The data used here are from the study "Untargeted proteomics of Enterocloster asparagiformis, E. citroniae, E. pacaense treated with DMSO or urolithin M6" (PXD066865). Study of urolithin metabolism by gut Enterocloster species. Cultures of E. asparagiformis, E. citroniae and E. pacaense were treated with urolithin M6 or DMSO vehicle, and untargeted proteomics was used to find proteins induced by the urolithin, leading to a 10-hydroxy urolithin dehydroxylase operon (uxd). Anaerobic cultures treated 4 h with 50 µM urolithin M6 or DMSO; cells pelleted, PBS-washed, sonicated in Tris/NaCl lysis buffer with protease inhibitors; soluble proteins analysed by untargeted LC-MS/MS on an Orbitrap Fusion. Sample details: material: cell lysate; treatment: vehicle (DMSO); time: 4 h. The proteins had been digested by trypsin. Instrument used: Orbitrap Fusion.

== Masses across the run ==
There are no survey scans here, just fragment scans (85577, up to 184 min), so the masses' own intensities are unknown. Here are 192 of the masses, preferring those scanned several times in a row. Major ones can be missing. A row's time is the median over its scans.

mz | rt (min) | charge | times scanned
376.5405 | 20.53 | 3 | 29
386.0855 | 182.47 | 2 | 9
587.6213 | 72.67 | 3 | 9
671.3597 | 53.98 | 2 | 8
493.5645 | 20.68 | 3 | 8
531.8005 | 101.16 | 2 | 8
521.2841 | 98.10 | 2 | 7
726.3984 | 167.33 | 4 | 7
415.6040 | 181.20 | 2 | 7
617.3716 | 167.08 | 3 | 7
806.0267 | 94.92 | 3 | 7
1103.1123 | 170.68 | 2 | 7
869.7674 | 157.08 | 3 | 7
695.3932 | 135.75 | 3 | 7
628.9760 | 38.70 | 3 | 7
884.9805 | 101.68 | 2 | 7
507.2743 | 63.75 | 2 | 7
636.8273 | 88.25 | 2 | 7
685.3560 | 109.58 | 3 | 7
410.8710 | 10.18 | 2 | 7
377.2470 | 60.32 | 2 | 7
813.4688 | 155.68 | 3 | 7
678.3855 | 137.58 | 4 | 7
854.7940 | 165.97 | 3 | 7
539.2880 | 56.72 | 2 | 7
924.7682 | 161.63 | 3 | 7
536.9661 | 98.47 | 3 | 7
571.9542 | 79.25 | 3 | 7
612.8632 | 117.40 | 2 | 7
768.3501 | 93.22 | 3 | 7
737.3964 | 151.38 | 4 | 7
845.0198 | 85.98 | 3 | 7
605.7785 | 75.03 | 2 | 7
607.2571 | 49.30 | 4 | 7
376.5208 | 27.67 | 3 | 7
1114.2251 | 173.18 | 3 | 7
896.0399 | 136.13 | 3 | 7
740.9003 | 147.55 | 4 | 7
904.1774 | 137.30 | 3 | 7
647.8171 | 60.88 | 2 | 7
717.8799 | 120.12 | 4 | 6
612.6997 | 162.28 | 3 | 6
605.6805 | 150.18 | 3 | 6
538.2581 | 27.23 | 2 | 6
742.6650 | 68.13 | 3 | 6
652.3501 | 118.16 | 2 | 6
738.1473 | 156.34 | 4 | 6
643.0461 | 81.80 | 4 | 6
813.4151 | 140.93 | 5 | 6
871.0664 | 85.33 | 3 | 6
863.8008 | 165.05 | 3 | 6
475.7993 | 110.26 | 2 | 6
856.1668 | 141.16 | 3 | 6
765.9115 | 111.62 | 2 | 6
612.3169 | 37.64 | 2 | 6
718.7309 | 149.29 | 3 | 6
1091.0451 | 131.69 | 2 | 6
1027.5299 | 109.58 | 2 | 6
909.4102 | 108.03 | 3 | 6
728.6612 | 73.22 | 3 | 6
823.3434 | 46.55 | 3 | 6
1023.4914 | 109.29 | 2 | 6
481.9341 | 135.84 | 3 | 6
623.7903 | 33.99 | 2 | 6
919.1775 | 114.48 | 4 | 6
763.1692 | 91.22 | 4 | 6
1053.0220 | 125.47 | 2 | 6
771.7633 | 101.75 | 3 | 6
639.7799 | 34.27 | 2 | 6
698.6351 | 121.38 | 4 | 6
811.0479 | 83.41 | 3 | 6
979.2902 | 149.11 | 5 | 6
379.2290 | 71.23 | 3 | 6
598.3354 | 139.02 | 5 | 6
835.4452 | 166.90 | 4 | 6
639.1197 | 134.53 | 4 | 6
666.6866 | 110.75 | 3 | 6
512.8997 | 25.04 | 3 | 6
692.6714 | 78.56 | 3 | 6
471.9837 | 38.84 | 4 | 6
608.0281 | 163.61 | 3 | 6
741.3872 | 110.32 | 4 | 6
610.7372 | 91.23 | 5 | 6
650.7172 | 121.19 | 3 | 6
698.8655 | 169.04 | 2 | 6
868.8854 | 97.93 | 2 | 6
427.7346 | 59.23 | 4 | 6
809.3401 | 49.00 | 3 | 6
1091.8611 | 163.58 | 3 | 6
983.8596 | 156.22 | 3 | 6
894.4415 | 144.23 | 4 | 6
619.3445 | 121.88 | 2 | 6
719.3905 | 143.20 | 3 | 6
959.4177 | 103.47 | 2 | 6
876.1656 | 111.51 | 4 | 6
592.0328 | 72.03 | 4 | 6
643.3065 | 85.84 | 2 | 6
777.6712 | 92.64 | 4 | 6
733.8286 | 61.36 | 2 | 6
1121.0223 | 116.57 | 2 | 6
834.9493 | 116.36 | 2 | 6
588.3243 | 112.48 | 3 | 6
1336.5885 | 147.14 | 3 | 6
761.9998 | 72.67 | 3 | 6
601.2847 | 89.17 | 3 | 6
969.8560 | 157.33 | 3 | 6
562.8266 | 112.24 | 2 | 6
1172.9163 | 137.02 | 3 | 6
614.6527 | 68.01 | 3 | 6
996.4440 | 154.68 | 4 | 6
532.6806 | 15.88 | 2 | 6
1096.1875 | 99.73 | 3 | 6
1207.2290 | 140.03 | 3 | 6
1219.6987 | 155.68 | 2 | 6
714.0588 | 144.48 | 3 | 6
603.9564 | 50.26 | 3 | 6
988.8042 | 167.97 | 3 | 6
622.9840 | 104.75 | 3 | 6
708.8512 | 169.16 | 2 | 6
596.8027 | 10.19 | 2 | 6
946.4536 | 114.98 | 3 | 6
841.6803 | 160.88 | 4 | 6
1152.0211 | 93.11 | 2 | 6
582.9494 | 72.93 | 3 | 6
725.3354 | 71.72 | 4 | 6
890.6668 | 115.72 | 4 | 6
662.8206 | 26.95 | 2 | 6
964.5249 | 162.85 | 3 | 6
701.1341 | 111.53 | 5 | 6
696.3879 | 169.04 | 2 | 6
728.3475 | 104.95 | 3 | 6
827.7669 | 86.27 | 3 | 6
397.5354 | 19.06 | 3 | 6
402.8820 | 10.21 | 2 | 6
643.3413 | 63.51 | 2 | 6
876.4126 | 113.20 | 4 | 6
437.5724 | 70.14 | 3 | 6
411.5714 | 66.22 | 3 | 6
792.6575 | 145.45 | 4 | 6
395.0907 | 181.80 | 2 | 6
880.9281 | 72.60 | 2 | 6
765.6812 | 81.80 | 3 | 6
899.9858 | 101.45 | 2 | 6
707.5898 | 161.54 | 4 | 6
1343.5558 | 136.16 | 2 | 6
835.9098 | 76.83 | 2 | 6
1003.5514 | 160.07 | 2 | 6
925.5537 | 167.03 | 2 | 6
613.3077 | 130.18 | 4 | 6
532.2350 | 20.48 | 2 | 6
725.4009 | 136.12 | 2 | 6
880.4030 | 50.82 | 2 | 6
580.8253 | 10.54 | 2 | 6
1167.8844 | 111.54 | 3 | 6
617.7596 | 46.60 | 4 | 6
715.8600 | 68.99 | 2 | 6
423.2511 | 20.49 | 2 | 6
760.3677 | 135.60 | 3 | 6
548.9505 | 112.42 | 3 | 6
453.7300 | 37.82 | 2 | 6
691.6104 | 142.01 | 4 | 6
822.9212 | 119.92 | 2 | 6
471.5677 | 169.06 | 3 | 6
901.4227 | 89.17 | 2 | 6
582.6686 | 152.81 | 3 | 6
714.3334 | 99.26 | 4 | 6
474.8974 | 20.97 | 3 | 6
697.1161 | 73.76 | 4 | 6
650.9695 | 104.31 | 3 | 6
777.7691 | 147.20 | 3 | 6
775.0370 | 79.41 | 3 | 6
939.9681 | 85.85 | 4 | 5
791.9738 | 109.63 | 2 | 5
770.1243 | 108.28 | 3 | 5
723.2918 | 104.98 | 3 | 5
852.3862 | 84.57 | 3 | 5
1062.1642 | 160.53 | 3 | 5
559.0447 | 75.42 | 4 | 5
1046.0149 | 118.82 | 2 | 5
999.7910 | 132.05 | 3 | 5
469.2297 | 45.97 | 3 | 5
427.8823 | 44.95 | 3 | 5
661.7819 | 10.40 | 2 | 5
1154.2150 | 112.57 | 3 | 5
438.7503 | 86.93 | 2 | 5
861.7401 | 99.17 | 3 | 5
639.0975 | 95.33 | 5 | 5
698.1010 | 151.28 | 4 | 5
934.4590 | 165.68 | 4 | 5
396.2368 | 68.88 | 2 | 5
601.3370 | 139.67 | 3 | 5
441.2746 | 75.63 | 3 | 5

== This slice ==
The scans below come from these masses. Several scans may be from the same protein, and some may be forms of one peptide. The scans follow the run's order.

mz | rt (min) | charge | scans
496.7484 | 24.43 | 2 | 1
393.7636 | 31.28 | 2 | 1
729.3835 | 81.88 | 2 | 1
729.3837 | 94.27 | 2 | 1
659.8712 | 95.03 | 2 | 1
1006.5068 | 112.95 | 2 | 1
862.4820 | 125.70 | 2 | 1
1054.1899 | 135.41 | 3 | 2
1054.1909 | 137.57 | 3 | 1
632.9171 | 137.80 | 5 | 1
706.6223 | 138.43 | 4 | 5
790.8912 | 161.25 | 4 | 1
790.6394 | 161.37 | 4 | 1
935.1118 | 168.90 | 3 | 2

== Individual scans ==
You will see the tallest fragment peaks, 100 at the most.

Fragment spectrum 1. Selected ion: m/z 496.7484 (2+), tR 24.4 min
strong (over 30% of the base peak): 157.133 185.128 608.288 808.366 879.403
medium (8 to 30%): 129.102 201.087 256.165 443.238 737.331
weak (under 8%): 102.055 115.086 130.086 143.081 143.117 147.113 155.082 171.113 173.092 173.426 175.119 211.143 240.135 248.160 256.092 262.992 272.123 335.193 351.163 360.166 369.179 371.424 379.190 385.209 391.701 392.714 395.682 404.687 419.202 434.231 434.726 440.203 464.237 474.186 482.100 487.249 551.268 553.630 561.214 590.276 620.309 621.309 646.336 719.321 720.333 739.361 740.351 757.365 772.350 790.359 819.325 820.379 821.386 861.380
Interpretation: IAAEGSESTK
Confidence: 99%
Other contenders: n/a
Source protein: Dihydroxyacetone kinase subunit L (WMQ36_19675, A0ABV1D9Y5, Enterocloster hominis)
Peak labels:
102.06 → imm. E
115.09 → AA-CO internal
129.10 → y1-H2O
130.09 → y1-NH3
143.08 → AA internal
147.11 → y1
157.13 → a2
173.09 → AE-CO internal
185.13 → b2
201.09 → AE internal
248.16 → y2
256.17 → b3
272.12 → AAE internal
335.19 → y3
360.17 → y7-H2O^2
385.21 → b4
395.68 → y8-H2O^2
404.69 → y8^2
440.20 → y9^2
464.24 → y4
551.27 → y5
590.28 → y6-H2O
608.29 → y6
719.32 → y7-H2O
737.33 → y7
790.36 → y8-H2O
808.37 → y8
879.40 → y9

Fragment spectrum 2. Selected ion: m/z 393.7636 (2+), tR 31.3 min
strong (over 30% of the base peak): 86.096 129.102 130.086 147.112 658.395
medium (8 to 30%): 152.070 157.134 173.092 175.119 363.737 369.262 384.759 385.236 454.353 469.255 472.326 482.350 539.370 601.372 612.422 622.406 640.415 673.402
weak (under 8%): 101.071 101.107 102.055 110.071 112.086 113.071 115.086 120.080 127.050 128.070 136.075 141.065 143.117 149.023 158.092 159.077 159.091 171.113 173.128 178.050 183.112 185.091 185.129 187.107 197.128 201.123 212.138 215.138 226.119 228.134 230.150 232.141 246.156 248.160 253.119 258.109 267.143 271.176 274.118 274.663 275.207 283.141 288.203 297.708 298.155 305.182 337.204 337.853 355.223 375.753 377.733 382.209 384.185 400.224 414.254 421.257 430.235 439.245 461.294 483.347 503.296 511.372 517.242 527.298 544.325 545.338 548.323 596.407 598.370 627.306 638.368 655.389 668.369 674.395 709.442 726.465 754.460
Interpretation: no peptide assigned

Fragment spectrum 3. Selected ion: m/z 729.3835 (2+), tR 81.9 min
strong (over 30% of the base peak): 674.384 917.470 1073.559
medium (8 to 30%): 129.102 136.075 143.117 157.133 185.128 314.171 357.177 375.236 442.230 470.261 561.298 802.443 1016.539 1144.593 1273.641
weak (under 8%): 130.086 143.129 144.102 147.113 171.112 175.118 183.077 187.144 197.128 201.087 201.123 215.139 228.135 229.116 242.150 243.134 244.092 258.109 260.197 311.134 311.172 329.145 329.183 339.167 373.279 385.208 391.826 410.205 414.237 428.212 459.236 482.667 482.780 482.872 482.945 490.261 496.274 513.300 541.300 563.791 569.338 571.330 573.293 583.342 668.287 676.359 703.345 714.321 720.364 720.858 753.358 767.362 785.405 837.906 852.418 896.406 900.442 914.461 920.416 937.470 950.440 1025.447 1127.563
Interpretation: ALEAGVN(deam)QLADTVR
Confidence: 99%
Other contenders: n/a
Source protein: a variant or close relative of Chaperonin GroEL (groL, A0A3E2VRF1, Enterocloster citroniae)
Peak labels:
157.13 → a2
175.12 → y1
183.08 → EA-H2O internal
185.13 → b2
201.09 → EA internal
201.12 → TV internal
215.14 → LE-CO internal
228.14 → AGV internal
242.15 → QL internal
243.13 → LE internal
244.09 → N(deam)Q internal
258.11 → EAG internal
314.17 → b3
357.18 → N(deam)QL internal
375.24 → y3
385.21 → b4
414.24 → a5
428.21 → N(deam)QLA internal
442.23 → b5
459.24 → y8^2
490.26 → y4
513.30 → a6
541.30 → b6
561.30 → y5
563.79 → y11-H2O^2
674.38 → y6
767.36 → b8-NH3
802.44 → y7
900.44 → y8-NH3
917.47 → y8
1016.54 → y9
1073.56 → y10
1127.56 → y11-NH3
1144.59 → y11
1273.64 → y12

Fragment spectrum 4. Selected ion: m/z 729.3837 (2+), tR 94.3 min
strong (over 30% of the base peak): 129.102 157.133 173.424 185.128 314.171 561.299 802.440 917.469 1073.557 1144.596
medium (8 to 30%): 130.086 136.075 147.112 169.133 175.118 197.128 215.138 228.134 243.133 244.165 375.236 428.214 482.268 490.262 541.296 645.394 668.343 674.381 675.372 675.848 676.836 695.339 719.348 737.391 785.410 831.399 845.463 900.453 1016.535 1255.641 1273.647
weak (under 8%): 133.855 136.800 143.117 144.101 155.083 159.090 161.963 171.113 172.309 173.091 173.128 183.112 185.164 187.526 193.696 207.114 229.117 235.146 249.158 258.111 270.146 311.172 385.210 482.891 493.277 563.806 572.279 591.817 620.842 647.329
Same precursor as scan 3, but 12 min later. Shared peaks include scan 3's y5, y6, y7, y8, y9, y10, y11 and y12.
Interpretation: ALEAGVN(deam)QLADTVR
Confidence: 99%
Other contenders: n/a
Source protein: a variant or close relative of Chaperonin GroEL (groL, A0A3E2VRF1, Enterocloster citroniae)
Peak labels:
157.13 → a2
175.12 → y1
185.13 → b2
215.14 → LE-CO internal
228.13 → AGV internal
243.13 → LE internal
258.11 → EAG internal
314.17 → b3
375.24 → y3
385.21 → b4
428.21 → N(deam)QLA internal
490.26 → y4
541.30 → b6
561.30 → y5
674.38 → y6
785.41 → y7-NH3
802.44 → y7
900.45 → y8-NH3
917.47 → y8
1016.54 → y9
1073.56 → y10
1144.60 → y11
1255.64 → y12-H2O
1273.65 → y12

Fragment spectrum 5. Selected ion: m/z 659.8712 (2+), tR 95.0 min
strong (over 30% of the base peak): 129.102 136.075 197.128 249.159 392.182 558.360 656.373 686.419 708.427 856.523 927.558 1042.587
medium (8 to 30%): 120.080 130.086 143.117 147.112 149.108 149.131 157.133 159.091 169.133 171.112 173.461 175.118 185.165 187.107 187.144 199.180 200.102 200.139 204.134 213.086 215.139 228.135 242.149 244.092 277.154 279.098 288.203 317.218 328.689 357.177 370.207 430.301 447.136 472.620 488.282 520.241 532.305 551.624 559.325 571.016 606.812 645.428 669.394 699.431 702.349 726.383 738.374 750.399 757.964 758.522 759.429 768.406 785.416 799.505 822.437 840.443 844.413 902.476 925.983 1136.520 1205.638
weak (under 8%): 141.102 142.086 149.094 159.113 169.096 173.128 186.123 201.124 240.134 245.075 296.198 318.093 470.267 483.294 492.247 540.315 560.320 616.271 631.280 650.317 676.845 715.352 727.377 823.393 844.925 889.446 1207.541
Interpretation: LYDAGIQGAIIGK
Confidence: 99%
Other contenders: n/a
Source protein: 1-(5-phosphoribosyl)-5-[(5-phosphoribosylamino)methylideneamino] imidazole-4-carboxamide isomerase (hisA, C0D0I1, [Clostridium] asparagiforme)
Peak labels:
129.10 → y1-H2O
130.09 → y1-NH3
136.08 → imm. Y
143.12 → GI-CO internal
147.11 → y1
171.11 → GI internal
186.12 → y2-H2O
187.11 → y2-NH3
204.13 → y2
242.15 → IQ internal
244.09 → DAG internal
249.16 → a2
277.15 → b2
279.10 → YD internal
317.22 → y3
357.18 → DAGI internal
370.21 → AGIQ internal
392.18 → b3
430.30 → y4
492.25 → a5
520.24 → b5
558.36 → y6
669.39 → y7-NH3
686.42 → y7
799.51 → y8
856.52 → y9
889.45 → b9
927.56 → y10
1042.59 → y11

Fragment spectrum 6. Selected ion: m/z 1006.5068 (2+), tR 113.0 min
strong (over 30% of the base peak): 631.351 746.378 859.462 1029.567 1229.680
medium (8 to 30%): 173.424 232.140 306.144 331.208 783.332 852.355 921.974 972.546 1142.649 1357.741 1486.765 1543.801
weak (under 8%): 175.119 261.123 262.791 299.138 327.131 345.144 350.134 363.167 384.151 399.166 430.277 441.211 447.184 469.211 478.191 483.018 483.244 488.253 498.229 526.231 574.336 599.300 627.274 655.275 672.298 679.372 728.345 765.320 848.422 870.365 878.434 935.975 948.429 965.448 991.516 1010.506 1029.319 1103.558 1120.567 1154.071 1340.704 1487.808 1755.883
Interpretation: AAYYGEQSIGLLDGGSVVGR
Confidence: 99%
Other contenders: n/a
Source protein: Dihydroxyacetone kinase subunit L (WMQ36_19675, A0ABV1D9Y5, Enterocloster hominis)
Peak labels:
175.12 → y1
232.14 → y2
299.14 → YY-CO internal
306.14 → b3
327.13 → YY internal
331.21 → y3
350.13 → YGE internal
430.28 → y4
441.21 → a4
469.21 → b4
478.19 → YGEQ internal
526.23 → b5
574.34 → y6
627.27 → a6
631.35 → y7
655.28 → b6
679.37 → y14^2
746.38 → y8
765.32 → b7-H2O
783.33 → b7
852.36 → b8-H2O
859.46 → y9
870.37 → b8
965.45 → b9-H2O
972.55 → y10
1029.57 → y11
1142.65 → y12
1229.68 → y13
1340.70 → y14-NH3
1357.74 → y14
1486.77 → y15
1543.80 → y16

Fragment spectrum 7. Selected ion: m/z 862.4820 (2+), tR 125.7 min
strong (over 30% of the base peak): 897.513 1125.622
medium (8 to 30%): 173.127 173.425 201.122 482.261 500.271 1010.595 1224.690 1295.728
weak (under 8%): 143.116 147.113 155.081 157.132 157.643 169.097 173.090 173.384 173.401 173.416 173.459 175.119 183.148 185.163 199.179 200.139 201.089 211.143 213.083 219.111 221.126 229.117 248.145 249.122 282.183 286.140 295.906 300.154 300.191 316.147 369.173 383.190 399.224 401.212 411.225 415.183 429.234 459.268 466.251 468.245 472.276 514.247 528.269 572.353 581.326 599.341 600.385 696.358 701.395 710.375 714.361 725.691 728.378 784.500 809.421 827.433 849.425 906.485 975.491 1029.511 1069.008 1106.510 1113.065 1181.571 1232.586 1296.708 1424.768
Interpretation: SIVEAVDIPVEIGGGIR
Confidence: 99%
Other contenders: n/a
Source protein: 1-(5-phosphoribosyl)-5-[(5-phosphoribosylamino)methylideneamino] imidazole-4-carboxamide isomerase (hisA, C0D0I1, [Clostridium] asparagiforme)
Peak labels:
173.09 → EA-CO internal
173.13 → a2
175.12 → y1
183.15 → IP-CO internal
201.09 → EA internal
201.12 → b2
211.14 → IP internal
229.12 → VE internal
282.18 → b3-H2O
286.14 → AVD internal
300.15 → VEA internal
300.19 → b3
399.22 → VEAV internal
411.23 → b4-H2O
415.18 → EAVD internal
429.23 → b4
459.27 → y5
472.28 → a5
482.26 → b5-H2O
500.27 → b5
572.35 → y6
581.33 → b6-H2O
599.34 → b6
696.36 → b7-H2O
701.40 → y7
714.36 → b7
897.51 → y9
906.49 → b9-H2O
1010.60 → y10
1125.62 → y11
1224.69 → y12
1295.73 → y13
1424.77 → y14

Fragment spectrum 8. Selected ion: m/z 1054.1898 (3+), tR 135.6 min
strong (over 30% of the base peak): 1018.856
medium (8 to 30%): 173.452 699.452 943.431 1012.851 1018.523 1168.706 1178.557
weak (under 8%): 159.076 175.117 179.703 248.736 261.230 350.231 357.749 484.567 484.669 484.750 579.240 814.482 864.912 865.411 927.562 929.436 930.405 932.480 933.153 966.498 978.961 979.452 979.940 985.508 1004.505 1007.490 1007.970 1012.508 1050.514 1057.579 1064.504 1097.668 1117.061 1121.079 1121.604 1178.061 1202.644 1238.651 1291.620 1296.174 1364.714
Interpretation: VGC[+58.0055]GFDAYKEEFVDMIEAGILDPVKVTR at M+1
Confidence: 60%
Other contenders: n/a
Source protein: a variant or close relative of Chaperonin GroEL (groL, A0A3E2VRF1, Enterocloster citroniae), if the peptide is right
Peak labels:
175.12 → y1
350.23 → y6^2
699.45 → y6
814.48 → y7
927.56 → y8
1097.67 → y10
1168.71 → y11

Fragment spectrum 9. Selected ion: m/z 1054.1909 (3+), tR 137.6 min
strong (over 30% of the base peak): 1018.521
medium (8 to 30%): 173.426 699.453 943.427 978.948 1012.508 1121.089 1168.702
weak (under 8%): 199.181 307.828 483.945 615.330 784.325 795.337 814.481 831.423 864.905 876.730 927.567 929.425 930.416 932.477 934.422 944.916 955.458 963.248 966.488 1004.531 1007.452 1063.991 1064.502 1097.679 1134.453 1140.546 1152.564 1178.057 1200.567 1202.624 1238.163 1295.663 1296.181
Interpretation: VGC[+58.0055]GFDAYKEEFVDMIEAGILDPVKVTR at M+1
Confidence: 60%
Other contenders: n/a
Source protein: a variant or close relative of Chaperonin GroEL (groL, A0A3E2VRF1, Enterocloster citroniae), if the peptide is right
Peak labels:
699.45 → y6
814.48 → y7
927.57 → y8
1097.68 → y10
1168.70 → y11

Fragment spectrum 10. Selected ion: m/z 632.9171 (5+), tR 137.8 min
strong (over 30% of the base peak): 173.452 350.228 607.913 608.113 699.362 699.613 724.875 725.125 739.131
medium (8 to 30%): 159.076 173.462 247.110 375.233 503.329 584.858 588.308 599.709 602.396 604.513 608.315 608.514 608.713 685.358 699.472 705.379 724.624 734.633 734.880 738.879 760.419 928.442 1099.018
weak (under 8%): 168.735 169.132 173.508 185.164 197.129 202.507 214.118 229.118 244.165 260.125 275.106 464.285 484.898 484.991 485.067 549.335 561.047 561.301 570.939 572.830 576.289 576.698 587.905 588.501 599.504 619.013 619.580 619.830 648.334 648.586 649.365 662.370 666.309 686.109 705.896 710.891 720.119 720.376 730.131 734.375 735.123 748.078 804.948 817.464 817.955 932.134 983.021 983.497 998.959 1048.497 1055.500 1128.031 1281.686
Interpretation: VGC[+58.0055]GFDAYKEEFVDMIEAGILDPVKVTR at M+1
Confidence: 80%
Other contenders: n/a
Source protein: a variant or close relative of Chaperonin GroEL (groL, A0A3E2VRF1, Enterocloster citroniae), if the peptide is right
Peak labels:
350.23 → y6^2
375.23 → y3
464.29 → y8^2
503.33 → y4
549.34 → y10^2
584.86 → y11^2
602.40 → y5

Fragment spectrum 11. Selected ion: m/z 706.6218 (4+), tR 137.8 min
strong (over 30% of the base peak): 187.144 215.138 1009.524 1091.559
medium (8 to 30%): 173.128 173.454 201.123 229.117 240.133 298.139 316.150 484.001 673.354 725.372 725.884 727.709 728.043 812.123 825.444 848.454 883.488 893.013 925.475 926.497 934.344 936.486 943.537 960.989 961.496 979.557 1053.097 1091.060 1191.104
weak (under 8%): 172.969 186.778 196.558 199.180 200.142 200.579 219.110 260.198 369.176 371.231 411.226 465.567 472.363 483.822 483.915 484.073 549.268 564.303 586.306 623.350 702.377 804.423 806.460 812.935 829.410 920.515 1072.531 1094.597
Interpretation: TILDSIYPAAESLLADKDGDFKEALK
Confidence: 90%
Other contenders: n/a
Source protein: Dihydroxyacetone kinase subunit L (WMQ36_19675, A0ABV1D9Y5, Enterocloster hominis)
Peak labels:
173.13 → SI-CO internal
187.14 → a2
201.12 → SI internal
215.14 → b2
229.12 → LD internal
240.13 → PAA internal
260.20 → y2
298.14 → LDS-H2O internal
316.15 → LDS internal
369.18 → PAAE internal
483.92 → y13^3
673.35 → y19^3
702.38 → p-NH3^4
725.37 → y13^2
727.71 → y20^3
728.04 → y20^3+i
825.44 → y15^2
925.48 → y17^2
960.99 → y18^2
961.50 → y18^2+i
1009.52 → y19^2
1091.06 → y20^2
1091.56 → y20^2+i
1191.10 → y22^2

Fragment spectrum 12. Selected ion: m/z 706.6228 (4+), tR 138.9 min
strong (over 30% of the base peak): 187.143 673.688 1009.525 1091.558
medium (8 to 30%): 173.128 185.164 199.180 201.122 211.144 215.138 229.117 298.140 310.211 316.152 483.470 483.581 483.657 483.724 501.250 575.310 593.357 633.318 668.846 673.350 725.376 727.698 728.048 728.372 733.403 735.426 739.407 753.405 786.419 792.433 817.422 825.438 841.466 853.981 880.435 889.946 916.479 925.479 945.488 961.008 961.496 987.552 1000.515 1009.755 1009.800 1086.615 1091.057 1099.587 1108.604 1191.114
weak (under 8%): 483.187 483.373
Same precursor as scan 11. The peaks in common include that scan's y15^2, y17^2, y18^2, y19^2, y19^3, y20^2, y20^3 and y22^2.
Interpretation: TILDSIYPAAESLLADKDGDFKEALK
Confidence: 90%
Other contenders: n/a
Source protein: Dihydroxyacetone kinase subunit L (WMQ36_19675, A0ABV1D9Y5, Enterocloster hominis)
Peak labels:
173.13 → SI-CO internal
187.14 → a2
201.12 → SI internal
215.14 → b2
229.12 → LD internal
298.14 → LDS-H2O internal
310.21 → b3-H2O
316.15 → LDS internal
633.32 → y11^2
668.85 → y12^2
673.35 → y19^3
673.69 → y19^3+i
725.38 → y13^2
727.70 → y20^3
735.43 → y6
825.44 → y15^2
889.95 → y16^2
916.48 → y17-H2O^2
925.48 → y17^2
961.01 → y18^2
1000.52 → y19-H2O^2
1009.53 → y19^2
1091.06 → y20^2
1091.56 → y20^2+i
1191.11 → y22^2

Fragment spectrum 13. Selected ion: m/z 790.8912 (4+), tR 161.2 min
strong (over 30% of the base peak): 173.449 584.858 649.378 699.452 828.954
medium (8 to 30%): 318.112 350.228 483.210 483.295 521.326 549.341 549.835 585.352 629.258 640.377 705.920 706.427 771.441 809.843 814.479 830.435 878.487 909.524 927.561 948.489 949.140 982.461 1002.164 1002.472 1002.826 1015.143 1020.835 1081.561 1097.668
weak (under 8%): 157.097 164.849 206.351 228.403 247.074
Interpretation: VGC[+58.0055]GFDAYKEEFVDMIEAGILDPVKVTR at M+1
Confidence: 90%
Other contenders: n/a
Source protein: a variant or close relative of Chaperonin GroEL (groL, A0A3E2VRF1, Enterocloster citroniae)
Peak labels:
157.10 → b2
247.07 → DM internal
318.11 → b3
350.23 → y6^2
549.34 → y10^2
584.86 → y11^2
629.26 → b11^2
640.38 → y12-H2O^2
649.38 → y12^2
699.45 → y6
705.92 → y13^2
706.43 → y13^2+i
771.44 → y14^2
809.84 → b14^2
814.48 → y7
828.95 → y15^2
878.49 → y16^2
927.56 → y8
1020.84 → y27^3
1097.67 → y10

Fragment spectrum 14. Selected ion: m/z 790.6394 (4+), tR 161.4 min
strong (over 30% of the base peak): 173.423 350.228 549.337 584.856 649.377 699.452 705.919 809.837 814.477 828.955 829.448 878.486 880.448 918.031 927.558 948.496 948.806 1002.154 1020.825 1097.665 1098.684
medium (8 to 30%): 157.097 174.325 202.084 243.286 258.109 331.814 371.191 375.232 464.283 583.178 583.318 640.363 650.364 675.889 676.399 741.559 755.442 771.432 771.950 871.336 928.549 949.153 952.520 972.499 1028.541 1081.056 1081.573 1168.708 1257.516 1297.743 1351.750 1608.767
Interpretation: VGC[+58.0055]GFDAYKEEFVDMIEAGILDPVKVTR
Confidence: 90%
Other contenders: n/a
Source protein: a variant or close relative of Chaperonin GroEL (groL, A0A3E2VRF1, Enterocloster citroniae)
Peak labels:
157.10 → b2
258.11 → EAG internal
350.23 → y6^2
371.19 → IEAG internal
375.23 → y3
464.28 → y8^2
549.34 → y10^2
584.86 → y11^2
640.36 → y12-H2O^2
649.38 → y12^2
699.45 → y6
705.92 → y13^2
771.43 → y14^2
809.84 → b14^2
814.48 → y7
828.96 → y15^2
871.34 → b8
878.49 → y16^2
927.56 → y8
1020.83 → y27^3
1081.06 → y19^2
1097.67 → y10
1168.71 → y11
1257.52 → b11
1297.74 → y12

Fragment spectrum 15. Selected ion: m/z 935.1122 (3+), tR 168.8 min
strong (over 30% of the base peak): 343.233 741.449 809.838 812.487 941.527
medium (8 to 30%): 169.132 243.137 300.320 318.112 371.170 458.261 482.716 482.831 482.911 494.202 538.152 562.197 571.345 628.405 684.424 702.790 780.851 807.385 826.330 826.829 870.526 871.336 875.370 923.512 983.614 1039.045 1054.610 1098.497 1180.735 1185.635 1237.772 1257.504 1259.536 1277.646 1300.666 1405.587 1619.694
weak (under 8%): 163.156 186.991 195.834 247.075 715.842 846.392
Compared with scan 14, the neutral mass is about 356.21 Da lighter. Shared peaks include that scan's b8, b11 and b14^2. Moved by the same mass: scan 14's y6 to 343.23 (y3 here), y7 to 458.26 (y4 here), y8 to 571.35 (y5 here), y10 to 741.45 (y7 here), y11 to 812.49 (y8 here).
Interpretation: VGC[+58.0055]GFDAYKEEFVDMIEAGILDPVK
Confidence: 90%
Other contenders: n/a
Source protein: a variant or close relative of Chaperonin GroEL (groL, A0A3E2VRF1, Enterocloster citroniae)
Peak labels:
247.08 → DM internal
318.11 → b3
343.23 → y3
458.26 → y4
571.35 → y5
684.42 → y6
702.79 → b12^2
741.45 → y7
809.84 → b14^2
812.49 → y8
871.34 → b8
875.37 → b15^2
923.51 → y9-H2O
941.53 → y9
1054.61 → y10
1185.64 → y11
1257.50 → b11
1300.67 → y12

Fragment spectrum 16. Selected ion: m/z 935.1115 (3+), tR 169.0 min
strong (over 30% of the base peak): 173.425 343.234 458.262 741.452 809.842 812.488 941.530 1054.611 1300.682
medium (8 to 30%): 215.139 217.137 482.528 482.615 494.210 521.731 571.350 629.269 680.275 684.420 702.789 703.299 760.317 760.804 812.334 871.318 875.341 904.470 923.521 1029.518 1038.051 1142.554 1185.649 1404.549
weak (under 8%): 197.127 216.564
Same precursor as scan 15 and at about the same time. Shared peaks include scan 15's y5, y6, y7, y8, y9, y10, y11 and y12.
Interpretation: VGC[+58.0055]GFDAYKEEFVDMIEAGILDPVK
Confidence: 90%
Other contenders: n/a
Source protein: a variant or close relative of Chaperonin GroEL (groL, A0A3E2VRF1, Enterocloster citroniae)
Peak labels:
197.13 → PV internal
343.23 → y3
458.26 → y4
571.35 → y5
629.27 → b11^2
684.42 → y6
702.79 → b12^2
741.45 → y7
809.84 → b14^2
812.49 → y8
871.32 → b8
923.52 → y9-H2O
941.53 → y9
1054.61 → y10
1185.65 → y11
1300.68 → y12

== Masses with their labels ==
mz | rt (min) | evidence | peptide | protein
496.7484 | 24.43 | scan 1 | IAAEGSESTK | Dihydroxyacetone kinase subunit L (A0ABV1D9Y5)
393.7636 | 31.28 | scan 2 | unlabelled | -
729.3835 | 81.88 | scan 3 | ALEAGVN(deam)QLADTVR | a variant or close relative of groL
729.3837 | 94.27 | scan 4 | ALEAGVN(deam)QLADTVR | a variant or close relative of groL
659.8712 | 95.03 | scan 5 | LYDAGIQGAIIGK | hisA
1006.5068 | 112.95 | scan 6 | AAYYGEQSIGLLDGGSVVGR | Dihydroxyacetone kinase subunit L (A0ABV1D9Y5)
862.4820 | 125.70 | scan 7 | SIVEAVDIPVEIGGGIR | hisA
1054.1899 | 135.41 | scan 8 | VGC[+58.0055]GFDAYKEEFVDMIEAGILDPVKVTR at M+1 (uncertain) | a variant or close relative of groL, if the peptide is right
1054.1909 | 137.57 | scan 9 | VGC[+58.0055]GFDAYKEEFVDMIEAGILDPVKVTR at M+1 (uncertain) | a variant or close relative of groL, if the peptide is right
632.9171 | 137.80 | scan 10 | VGC[+58.0055]GFDAYKEEFVDMIEAGILDPVKVTR at M+1 (uncertain) | a variant or close relative of groL, if the peptide is right
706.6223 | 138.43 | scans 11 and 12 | TILDSIYPAAESLLADKDGDFKEALK | Dihydroxyacetone kinase subunit L (A0ABV1D9Y5)
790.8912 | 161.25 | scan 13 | VGC[+58.0055]GFDAYKEEFVDMIEAGILDPVKVTR at M+1 | a variant or close relative of groL
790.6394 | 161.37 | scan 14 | VGC[+58.0055]GFDAYKEEFVDMIEAGILDPVKVTR | a variant or close relative of groL
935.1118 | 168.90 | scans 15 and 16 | VGC[+58.0055]GFDAYKEEFVDMIEAGILDPVK | a variant or close relative of groL

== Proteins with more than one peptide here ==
- Scans 1, 6, 11 and 12: 3 peptides of Dihydroxyacetone kinase subunit L (WMQ36_19675, A0ABV1D9Y5, Enterocloster hominis). These scans cover residues 127-152, 157-166 and 175-194 of its 202 residues.
- Scans 3, 4, 13, 14, 15 and 16: 3 peptides of Chaperonin GroEL (groL, A0A3E2VRF1, Enterocloster citroniae) or of its close relatives. Scans 8, 9 and 10 may belong here too.
- Scans 5 and 7: 2 peptides of 1-(5-phosphoribosyl)-5-[(5-phosphoribosylamino)methylideneamino] imidazole-4-carboxamide isomerase (hisA, C0D0I1, [Clostridium] asparagiforme). These scans cover residues 68-84 and 209-221 of its 242 residues.